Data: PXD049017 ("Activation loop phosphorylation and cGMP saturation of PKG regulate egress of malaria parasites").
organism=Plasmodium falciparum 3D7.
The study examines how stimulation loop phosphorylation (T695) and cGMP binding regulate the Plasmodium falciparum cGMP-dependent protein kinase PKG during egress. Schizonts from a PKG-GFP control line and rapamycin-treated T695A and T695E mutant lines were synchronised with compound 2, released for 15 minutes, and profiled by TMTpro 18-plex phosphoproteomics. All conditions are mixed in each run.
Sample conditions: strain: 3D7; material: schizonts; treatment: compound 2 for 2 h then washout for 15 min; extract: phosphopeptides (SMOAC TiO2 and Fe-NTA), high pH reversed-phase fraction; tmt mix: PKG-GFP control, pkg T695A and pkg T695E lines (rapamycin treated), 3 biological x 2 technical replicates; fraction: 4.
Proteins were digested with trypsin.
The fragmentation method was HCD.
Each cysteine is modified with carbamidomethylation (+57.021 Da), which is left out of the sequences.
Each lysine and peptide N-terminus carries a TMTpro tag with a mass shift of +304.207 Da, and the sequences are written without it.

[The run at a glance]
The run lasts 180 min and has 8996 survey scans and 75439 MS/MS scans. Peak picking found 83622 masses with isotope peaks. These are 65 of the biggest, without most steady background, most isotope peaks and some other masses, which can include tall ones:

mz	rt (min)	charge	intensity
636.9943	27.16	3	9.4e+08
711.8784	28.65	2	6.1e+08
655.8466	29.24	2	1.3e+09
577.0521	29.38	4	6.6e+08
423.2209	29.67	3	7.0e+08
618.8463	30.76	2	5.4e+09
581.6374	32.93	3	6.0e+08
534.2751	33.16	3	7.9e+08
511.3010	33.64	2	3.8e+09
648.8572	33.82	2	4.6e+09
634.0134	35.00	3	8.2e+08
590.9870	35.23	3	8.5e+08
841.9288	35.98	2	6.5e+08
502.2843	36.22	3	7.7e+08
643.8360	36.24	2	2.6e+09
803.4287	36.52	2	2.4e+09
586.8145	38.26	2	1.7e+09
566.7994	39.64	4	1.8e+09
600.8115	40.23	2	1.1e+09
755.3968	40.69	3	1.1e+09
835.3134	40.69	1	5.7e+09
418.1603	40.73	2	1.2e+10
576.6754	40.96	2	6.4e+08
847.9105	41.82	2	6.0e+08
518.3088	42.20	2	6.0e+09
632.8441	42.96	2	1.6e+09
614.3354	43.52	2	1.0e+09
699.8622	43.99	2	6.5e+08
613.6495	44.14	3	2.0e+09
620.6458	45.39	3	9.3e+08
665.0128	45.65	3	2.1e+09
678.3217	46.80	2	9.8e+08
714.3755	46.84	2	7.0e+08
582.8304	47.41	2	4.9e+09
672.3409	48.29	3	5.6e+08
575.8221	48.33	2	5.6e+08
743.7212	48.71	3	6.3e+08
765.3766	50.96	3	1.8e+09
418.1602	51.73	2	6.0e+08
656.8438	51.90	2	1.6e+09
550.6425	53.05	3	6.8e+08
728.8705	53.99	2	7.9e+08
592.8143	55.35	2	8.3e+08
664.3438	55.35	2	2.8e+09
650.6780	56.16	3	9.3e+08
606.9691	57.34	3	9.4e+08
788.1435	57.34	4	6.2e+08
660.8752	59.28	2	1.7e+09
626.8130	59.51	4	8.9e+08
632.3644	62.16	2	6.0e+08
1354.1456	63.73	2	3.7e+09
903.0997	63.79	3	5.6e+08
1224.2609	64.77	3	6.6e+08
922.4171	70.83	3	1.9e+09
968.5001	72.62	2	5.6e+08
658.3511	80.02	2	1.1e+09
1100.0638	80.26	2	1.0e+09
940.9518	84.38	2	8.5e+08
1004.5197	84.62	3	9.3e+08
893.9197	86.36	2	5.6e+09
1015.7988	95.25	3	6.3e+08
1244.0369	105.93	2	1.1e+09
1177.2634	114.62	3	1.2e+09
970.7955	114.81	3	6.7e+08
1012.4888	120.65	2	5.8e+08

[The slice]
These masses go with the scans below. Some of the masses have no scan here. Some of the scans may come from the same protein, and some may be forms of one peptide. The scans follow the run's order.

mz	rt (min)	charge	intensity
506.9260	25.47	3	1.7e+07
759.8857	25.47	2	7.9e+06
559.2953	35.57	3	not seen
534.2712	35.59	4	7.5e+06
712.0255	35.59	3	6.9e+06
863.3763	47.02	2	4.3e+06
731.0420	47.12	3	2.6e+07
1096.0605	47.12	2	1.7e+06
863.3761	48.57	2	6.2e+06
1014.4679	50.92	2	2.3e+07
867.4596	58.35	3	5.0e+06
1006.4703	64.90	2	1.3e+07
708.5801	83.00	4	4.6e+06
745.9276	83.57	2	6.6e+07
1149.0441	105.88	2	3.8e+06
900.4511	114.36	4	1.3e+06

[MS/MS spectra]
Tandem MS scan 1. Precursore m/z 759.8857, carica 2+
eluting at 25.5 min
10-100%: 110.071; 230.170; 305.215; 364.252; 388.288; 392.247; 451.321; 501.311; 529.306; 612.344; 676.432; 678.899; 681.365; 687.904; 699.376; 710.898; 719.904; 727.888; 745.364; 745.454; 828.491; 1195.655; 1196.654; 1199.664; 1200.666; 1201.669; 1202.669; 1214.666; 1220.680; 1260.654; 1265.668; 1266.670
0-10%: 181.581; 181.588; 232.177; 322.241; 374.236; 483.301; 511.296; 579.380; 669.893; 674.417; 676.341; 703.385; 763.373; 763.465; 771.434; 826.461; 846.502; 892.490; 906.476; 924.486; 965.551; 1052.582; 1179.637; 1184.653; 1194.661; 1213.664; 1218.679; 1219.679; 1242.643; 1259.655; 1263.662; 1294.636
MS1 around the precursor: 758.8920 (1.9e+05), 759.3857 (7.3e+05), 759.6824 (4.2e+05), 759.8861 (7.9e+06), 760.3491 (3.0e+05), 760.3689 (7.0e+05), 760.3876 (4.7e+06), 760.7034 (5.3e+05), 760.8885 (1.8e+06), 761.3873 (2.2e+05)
Fragment assignments:
y3 676.432
a2 501.311
parent-98^2 710.898
y1 451.321
b1 392.247
b2 529.306
b4-98 745.364
intact tag 305.215
parent-64^2 727.888
y4-98 745.454
b3-64 612.344
a1 364.252
Imm-H 110.071
b2-18 511.296
b3 676.341
y2 579.380
y5-98 892.490
Candidate sequences:
* SHM(ox)S(ph)PQK 0.99
From: Putative histone-lysine N-methyltransferase 1 (SET1, C6KTD2)

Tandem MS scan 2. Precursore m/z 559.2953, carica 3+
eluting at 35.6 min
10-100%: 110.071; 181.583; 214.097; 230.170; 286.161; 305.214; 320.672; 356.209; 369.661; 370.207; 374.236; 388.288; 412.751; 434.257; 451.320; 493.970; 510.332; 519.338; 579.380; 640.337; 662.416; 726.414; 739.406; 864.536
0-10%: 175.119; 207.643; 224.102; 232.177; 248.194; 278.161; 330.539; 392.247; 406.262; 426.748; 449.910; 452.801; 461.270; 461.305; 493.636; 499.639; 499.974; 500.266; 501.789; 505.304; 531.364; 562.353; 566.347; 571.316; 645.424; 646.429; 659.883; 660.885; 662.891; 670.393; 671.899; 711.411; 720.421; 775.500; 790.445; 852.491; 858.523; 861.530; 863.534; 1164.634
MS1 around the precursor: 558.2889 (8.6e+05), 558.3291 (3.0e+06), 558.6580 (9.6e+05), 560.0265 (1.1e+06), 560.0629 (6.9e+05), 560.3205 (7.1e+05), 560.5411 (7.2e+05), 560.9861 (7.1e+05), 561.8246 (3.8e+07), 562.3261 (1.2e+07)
Fragment assignments:
y1 451.320
b3-98^2 320.672
intact tag 305.214
b4-98^2 370.207
Imm-H 110.071
b1 434.257
y3-64 662.416
y2 579.380
b3-98 640.337
b3^2 369.661
b2^2 286.161
b4-98 739.406
y3 726.414
b5-98^2 426.748
y2-17 562.353
b2 571.316
y4-64 775.500
y5-17^2 461.270
b5-98 852.491
b6-98^2 500.266
a1 406.262
Candidate sequences:
* EHS(ph)VIM(ox)QK 0.95
From: Putative histone-lysine N-methyltransferase 1 (SET1, C6KTD2)

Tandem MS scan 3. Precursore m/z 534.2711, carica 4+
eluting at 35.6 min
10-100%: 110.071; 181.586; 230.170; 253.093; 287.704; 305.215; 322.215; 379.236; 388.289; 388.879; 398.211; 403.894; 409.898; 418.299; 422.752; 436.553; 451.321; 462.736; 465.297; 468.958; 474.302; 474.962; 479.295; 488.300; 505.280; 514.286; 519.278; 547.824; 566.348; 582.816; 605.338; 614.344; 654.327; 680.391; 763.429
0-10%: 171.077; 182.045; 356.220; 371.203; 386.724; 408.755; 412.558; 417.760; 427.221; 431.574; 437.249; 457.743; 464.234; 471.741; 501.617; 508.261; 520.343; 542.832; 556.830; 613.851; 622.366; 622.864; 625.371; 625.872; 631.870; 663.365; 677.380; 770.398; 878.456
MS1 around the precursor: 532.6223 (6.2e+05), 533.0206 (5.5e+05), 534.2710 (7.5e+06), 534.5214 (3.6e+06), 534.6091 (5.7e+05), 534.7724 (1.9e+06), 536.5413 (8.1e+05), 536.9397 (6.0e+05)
Fragment assignments:
Imm-H 110.071
y1 451.321
intact tag 305.215
y2 566.348
b8^3 436.553
b6-18^2 519.278
b6-98^2 479.295
b5-18^2 462.736
y3 680.391
internal HD 253.093
b8-98^2 605.338
b5-98^2 422.752
b7^3 398.211
b8^2 654.327
y4-64 763.429
b3-98^2 322.215
b7-98^2 547.824
b4-98^2 379.236
b2^2 287.704
b1 418.299
b5^2 471.741
y3-17 663.365
b3^2 371.203
y5-64 878.456
Candidate sequences:
* IRS(ph)NSLHDM(ox)NDK 0.98
From: Putative histone-lysine N-methyltransferase 1 (SET1, C6KTD2)

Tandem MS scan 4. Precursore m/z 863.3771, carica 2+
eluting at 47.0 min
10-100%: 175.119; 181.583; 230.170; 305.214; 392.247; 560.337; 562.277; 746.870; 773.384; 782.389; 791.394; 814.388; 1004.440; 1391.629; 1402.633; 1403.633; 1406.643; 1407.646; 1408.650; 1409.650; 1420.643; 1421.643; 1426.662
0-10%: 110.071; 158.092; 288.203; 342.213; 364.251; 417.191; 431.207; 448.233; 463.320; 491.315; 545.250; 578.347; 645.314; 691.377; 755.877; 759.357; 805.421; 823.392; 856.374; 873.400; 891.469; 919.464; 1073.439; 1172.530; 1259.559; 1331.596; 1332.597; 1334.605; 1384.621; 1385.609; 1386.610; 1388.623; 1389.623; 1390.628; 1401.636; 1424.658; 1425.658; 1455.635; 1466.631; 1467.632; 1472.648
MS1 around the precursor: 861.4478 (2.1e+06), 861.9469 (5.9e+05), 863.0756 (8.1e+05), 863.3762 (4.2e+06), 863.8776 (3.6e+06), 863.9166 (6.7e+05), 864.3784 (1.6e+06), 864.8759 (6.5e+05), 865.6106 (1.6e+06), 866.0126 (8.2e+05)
Fragment assignments:
b1 392.247
y1 175.119
parent-98^2 814.388
y8-64 1004.440
intact tag 305.214
y4 562.277
b3-98 560.337
b2 491.315
b6-98 919.464
y4-17 545.250
y7-64 873.400
b4-98 691.377
b5-98 805.421
y3 448.233
y3-17 431.207
a1 364.251
y6-64 759.357
y2 288.203
y5-64 645.314
a2 463.320
y1-17 158.092
Candidate sequences:
* SVS(ph)MNNM(ox)NCIR 0.99
From: Putative histone-lysine N-methyltransferase 1 (SET1, C6KTD2)

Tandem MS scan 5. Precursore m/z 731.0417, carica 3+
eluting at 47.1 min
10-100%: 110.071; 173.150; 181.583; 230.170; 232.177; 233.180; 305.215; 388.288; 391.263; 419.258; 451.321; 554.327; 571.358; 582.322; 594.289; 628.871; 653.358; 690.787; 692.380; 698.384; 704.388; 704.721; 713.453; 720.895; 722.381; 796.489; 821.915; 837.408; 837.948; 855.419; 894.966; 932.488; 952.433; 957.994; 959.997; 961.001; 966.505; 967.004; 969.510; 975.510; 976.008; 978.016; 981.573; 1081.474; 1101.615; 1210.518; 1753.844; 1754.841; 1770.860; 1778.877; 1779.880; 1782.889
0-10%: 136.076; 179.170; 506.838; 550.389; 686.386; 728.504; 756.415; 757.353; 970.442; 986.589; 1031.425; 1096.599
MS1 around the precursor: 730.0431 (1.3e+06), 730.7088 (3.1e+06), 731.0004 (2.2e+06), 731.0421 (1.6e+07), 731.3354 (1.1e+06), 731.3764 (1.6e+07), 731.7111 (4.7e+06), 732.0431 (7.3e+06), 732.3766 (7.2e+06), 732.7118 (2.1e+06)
Fragment assignments:
parent-98^3 698.384
b1 419.258
y1 451.321
intact tag 305.215
b2 582.322
b5-98 837.408
b6-98 952.433
a2 554.327
b3 653.358
y5^2 628.871
y4^2 571.358
y9-18 1754.841
b4-98 722.381
b8-98 1210.518
b7-98 1081.474
b9-98^2 821.915
y7-98^2 720.895
a1 391.263
y9-98^2 837.948
y8-98^2 756.415
y6^2 686.386
y3^2 506.838
Imm-Y 136.076
Candidate sequences:
* NYAS(ph)DDEEKK 0.99
From: Putative histone-lysine N-methyltransferase 1 (SET1, C6KTD2)

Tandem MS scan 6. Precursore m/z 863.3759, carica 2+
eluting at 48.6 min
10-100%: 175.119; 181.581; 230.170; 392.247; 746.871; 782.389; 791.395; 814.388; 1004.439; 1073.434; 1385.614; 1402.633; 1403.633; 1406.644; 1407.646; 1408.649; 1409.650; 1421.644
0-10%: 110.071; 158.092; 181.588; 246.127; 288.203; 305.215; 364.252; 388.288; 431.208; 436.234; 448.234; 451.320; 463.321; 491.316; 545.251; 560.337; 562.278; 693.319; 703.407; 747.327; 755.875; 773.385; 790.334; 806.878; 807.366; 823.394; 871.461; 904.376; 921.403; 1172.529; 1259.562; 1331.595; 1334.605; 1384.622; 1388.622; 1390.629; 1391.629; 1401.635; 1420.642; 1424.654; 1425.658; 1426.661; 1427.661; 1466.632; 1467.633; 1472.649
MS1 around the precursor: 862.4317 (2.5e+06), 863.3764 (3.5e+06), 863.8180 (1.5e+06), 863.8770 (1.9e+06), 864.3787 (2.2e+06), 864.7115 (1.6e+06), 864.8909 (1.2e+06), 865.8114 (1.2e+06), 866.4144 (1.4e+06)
Same precursor as scan 4, but 2 min later. A modification may sit on another residue here, which would move the fragments between the two sites. Recurring here: that scan's b1, b2, y1, y2, y3 and y4.
Fragment assignments:
b1 392.247
y1 175.119
parent-98^2 814.388
y8-64 1004.439
intact tag 305.215
b2 491.316
y7 921.403
b3-98 560.337
y6 807.366
y4-17 545.251
a1 364.252
a2 463.321
y3 448.234
y5 693.319
y2 288.203
y6-17 790.334
y7-17 904.376
y4 562.278
y3-17 431.208
y1-17 158.092
Candidate sequences:
* SVS(ph)M(ox)NNMNCIR 0.99
From: Putative histone-lysine N-methyltransferase 1 (SET1, C6KTD2)

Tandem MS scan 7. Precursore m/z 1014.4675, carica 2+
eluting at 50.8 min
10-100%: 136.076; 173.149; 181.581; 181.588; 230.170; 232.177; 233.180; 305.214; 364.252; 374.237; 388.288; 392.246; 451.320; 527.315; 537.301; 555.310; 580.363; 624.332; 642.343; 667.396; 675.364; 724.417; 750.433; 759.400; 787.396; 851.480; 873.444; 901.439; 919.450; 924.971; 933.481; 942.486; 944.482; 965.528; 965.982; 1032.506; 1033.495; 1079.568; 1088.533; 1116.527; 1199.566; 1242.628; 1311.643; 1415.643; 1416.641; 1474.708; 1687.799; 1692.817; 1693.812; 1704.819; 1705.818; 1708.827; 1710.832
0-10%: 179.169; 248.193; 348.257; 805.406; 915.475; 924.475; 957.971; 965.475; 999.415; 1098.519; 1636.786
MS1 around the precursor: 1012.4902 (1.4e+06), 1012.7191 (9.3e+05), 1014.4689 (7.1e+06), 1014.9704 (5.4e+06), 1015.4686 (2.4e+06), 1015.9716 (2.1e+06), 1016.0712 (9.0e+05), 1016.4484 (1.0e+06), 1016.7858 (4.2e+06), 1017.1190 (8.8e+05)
Fragment assignments:
y1 451.320
b1 392.246
intact tag 305.214
y3 667.396
b3-18 624.332
y2 580.363
y4-64 750.433
b5-18 901.439
b2 555.310
a1 364.252
b4-18 787.396
a2 527.315
b3 642.343
b7-98 1116.527
parent-98^2+i 965.982
b5 919.450
b2-18 537.301
b6 1033.495
Imm-Y 136.076
b4 805.406
parent-98^2 965.475
Candidate sequences:
* SYSYNNT(ph)M(ox)SEK 0.95
From: Putative histone-lysine N-methyltransferase 1 (SET1, C6KTD2)

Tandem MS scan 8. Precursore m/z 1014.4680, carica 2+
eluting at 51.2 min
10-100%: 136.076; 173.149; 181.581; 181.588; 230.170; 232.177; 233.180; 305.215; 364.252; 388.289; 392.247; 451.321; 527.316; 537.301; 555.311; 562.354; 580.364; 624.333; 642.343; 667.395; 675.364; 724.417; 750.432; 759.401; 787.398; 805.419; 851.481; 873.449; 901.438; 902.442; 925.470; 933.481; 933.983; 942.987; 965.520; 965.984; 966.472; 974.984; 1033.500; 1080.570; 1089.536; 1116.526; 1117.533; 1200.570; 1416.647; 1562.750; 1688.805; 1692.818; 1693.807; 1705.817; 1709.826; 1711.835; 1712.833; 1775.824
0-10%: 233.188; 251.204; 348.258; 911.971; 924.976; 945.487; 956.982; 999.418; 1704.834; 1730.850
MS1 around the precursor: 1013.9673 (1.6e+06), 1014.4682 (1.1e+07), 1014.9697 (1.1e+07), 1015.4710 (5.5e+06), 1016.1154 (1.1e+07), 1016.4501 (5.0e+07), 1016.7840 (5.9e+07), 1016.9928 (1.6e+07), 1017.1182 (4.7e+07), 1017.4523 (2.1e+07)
Same precursor as scan 7 and at about the same time. Shared peaks include that scan's b1, b2, b3, b6, y1, y2 and y3.
Fragment assignments:
b1 392.247
y1 451.321
intact tag 305.215
b3-18 624.333
y3 667.395
y2 580.364
y4-64 750.432
b2 555.311
b5-18+i 902.442
b5-18 901.438
a2 527.316
b4-18 787.398
a1 364.252
b6 1033.500
b3 642.343
b2-18 537.301
Imm-Y 136.076
b7-98 1116.526
y2-18 562.354
Candidate sequences:
* SYSYNNT(ph)M(ox)SEK 0.60
* SYS(ph)YNNTM(ox)SEK 0.35
From: Putative histone-lysine N-methyltransferase 1 (SET1, C6KTD2)

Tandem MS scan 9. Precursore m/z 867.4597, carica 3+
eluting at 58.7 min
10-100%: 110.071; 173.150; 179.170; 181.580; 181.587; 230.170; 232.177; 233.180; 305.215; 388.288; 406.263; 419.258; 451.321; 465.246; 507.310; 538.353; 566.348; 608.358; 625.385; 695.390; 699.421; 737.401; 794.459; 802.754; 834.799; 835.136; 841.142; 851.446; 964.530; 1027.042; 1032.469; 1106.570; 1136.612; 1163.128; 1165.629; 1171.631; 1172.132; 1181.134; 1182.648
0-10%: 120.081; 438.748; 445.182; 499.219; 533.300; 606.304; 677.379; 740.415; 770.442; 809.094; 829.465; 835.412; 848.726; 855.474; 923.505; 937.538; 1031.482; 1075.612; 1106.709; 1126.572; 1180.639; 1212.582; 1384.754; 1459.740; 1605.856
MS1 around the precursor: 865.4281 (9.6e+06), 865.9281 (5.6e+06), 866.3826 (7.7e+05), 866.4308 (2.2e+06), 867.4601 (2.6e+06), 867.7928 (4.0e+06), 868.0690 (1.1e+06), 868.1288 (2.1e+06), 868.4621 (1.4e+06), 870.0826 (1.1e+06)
Fragment assignments:
y1 451.321
intact tag 305.215
b5 851.446
y2 566.348
b1 406.263
y3 695.390
b2 507.310
y4 794.459
b4 737.401
b6 964.530
y7-98 1106.570
parent-98^3 834.799
b3 608.358
y5 923.505
y3-18 677.379
Candidate sequences:
* TTTENIKS(ph)NEVEDK 0.99
From: Putative histone-lysine N-methyltransferase 1 (SET1, C6KTD2)

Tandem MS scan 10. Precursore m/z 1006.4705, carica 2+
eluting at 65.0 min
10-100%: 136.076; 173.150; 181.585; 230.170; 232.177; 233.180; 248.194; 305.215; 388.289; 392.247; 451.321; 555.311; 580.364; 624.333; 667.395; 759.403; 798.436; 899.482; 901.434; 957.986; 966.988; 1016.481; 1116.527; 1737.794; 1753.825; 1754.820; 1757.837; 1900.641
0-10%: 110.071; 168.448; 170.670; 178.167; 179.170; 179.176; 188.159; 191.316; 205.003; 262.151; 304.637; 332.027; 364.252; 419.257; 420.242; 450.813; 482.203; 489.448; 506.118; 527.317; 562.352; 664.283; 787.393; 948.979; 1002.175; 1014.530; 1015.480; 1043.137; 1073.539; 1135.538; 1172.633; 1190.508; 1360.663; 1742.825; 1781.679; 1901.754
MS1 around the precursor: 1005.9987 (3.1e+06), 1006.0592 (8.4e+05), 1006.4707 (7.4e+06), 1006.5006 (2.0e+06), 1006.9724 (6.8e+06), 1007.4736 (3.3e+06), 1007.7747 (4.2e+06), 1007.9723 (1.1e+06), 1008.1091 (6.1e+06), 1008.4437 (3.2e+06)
Against scan 7, the neutral mass is about 15.99 Da lighter. The peaks in common include that scan's b1, b2, y1, y2 and y3.
Fragment assignments:
intact tag 305.215
y1 451.321
b1 392.247
y3 667.395
b3-98 624.333
y4 798.436
y2 580.364
b2 555.311
b7-98 1116.527
y5 899.482
Imm-Y 136.076
b5-98 901.434
a2 527.317
a1 364.252
b6-98 1015.480
y2-18 562.352
b4-98 787.393
Candidate sequences:
* SYS(ph)YNNTMSEK 0.99
From: Putative histone-lysine N-methyltransferase 1 (SET1, C6KTD2)

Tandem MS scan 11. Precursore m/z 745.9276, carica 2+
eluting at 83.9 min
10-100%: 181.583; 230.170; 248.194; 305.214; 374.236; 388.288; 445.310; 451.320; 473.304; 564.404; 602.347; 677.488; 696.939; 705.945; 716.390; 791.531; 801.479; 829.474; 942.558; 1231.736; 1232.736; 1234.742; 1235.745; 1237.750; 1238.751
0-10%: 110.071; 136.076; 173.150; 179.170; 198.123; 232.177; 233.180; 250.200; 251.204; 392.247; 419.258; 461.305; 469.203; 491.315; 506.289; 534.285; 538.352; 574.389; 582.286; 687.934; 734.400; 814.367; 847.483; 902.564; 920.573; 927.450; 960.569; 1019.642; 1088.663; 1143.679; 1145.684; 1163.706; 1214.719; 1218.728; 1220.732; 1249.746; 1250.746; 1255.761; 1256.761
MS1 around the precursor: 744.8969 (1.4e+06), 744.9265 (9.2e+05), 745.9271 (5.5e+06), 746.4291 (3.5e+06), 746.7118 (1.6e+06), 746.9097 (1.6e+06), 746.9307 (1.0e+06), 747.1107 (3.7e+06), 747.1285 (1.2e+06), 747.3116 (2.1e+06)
Fragment assignments:
parent-98^2 696.939
y1 451.320
y2 564.404
b5-98 829.474
b4-98 716.390
intact tag 305.214
b6-98 942.558
y4 791.531
b2-98 473.304
b3-98 602.347
y3 677.488
y5 920.573
y6 1019.642
b5 927.450
b4 814.367
y5-18 902.564
Candidate sequences:
* S(ph)VENLIK 0.50
* S(ph)VENIIK 0.50
From: Putative histone-lysine N-methyltransferase 1 (SET1, C6KTD2)

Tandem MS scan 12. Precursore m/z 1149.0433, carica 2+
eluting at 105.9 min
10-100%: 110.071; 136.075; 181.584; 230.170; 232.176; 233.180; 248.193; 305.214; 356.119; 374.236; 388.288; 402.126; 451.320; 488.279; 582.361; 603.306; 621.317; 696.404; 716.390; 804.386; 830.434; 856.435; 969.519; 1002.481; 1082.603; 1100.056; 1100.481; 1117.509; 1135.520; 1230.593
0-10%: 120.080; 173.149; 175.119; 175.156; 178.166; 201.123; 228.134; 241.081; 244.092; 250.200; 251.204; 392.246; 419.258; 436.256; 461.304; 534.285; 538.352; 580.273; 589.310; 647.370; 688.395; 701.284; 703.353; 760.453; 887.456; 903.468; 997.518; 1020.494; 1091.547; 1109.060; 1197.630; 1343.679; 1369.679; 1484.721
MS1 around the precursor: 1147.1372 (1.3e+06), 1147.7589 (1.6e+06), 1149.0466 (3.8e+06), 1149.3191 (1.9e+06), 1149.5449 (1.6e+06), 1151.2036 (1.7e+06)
Fragment assignments:
y1 451.320
b3-98 603.306
intact tag 305.214
b8-98 1117.509
y4 856.435
y2 582.361
y5 969.519
y3 696.404
b7-98 1002.481
b5-98 830.434
b4-98 716.390
b9-98 1230.593
y6 1082.603
parent-98^2 1100.056
b2-98 488.279
internal NGDD 402.126
b10-98 1343.679
y7 1197.630
b3 701.284
b6-98 887.456
y9 1369.679
internal IN 228.134
Candidate sequences:
* S(ph)NDINGDDILCNMK 0.99
From: Putative histone-lysine N-methyltransferase 1 (SET1, C6KTD2)

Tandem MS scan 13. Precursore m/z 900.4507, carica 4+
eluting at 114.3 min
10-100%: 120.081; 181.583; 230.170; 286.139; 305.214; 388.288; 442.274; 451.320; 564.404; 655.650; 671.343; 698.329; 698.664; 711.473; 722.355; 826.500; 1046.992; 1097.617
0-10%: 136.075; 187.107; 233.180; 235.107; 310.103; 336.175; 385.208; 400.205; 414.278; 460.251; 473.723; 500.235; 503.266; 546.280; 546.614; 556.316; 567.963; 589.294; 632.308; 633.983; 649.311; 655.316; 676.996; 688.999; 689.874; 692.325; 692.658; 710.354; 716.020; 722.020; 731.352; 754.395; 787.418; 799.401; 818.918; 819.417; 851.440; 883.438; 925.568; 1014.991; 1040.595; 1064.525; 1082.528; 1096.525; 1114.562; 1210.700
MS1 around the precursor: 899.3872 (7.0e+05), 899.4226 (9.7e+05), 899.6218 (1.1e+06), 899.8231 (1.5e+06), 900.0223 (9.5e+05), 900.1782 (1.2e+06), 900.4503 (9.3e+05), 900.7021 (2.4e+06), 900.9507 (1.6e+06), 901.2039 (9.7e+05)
Fragment assignments:
y1 451.320
y2 564.404
y4 826.500
y3 711.473
intact tag 305.214
Imm-F 120.081
b3 671.343
b1 442.274
y7 1097.617
b12-98^2 1046.992
internal LGD 286.139
b13-98^2 1096.525
b10^3 632.308
b9^3 589.294
b8^3+i 546.614
b9^2 883.438
b8^2+i 819.417
b3^2 336.175
b8^3 546.280
b4^2 400.205
b6^2 689.874
b8^2 818.918
y5 925.568
b7^3 503.266
b7^2 754.395
y8 1210.700
internal VLGD 385.208
b2 556.316
b5^2 473.723
y6 1040.595
a1 414.278
b4 799.401
b6^3 460.251
Candidate sequences:
* HNDQM(ox)KEEEES(ph)EVVLGDVDFLK 0.99
From: Putative histone-lysine N-methyltransferase 1 (SET1, C6KTD2)

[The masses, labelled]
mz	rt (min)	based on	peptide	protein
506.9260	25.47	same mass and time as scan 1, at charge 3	SHM(ox)S(ph)PQK	SET1
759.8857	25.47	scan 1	SHM(ox)S(ph)PQK	SET1
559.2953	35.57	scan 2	EHS(ph)VIM(ox)QK	SET1
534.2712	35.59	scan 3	IRS(ph)NSLHDM(ox)NDK	SET1
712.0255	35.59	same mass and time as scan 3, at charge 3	IRS(ph)NSLHDM(ox)NDK	SET1
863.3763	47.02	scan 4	SVS(ph)MNNM(ox)NCIR	SET1
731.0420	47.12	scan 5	NYAS(ph)DDEEKK	SET1
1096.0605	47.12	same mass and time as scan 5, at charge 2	NYAS(ph)DDEEKK	SET1
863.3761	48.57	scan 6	SVS(ph)M(ox)NNMNCIR	SET1
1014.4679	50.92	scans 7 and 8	SYSYNNT(ph)M(ox)SEK	SET1
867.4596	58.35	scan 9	TTTENIKS(ph)NEVEDK	SET1
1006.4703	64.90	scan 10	SYS(ph)YNNTMSEK	SET1
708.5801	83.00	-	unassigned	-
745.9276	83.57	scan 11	S(ph)VENLIK (I or L uncertain)	SET1
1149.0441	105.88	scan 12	S(ph)NDINGDDILCNMK	SET1
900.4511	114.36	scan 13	HNDQM(ox)KEEEES(ph)EVVLGDVDFLK	SET1

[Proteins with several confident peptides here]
- Scans 1, 2, 3, 4, 5, 6, 7, 8, 9, 10, 11, 12 and 13: 10 peptides of Putative histone-lysine N-methyltransferase 1 (SET1, C6KTD2). These scans cover residues 3087-3093, 3144-3151, 3516-3529, 3599-3609, 3665-3676, 3776-3786, 4253-4266, 4645-4666, 5982-5988 and 6218-6227 of its 6753 residues.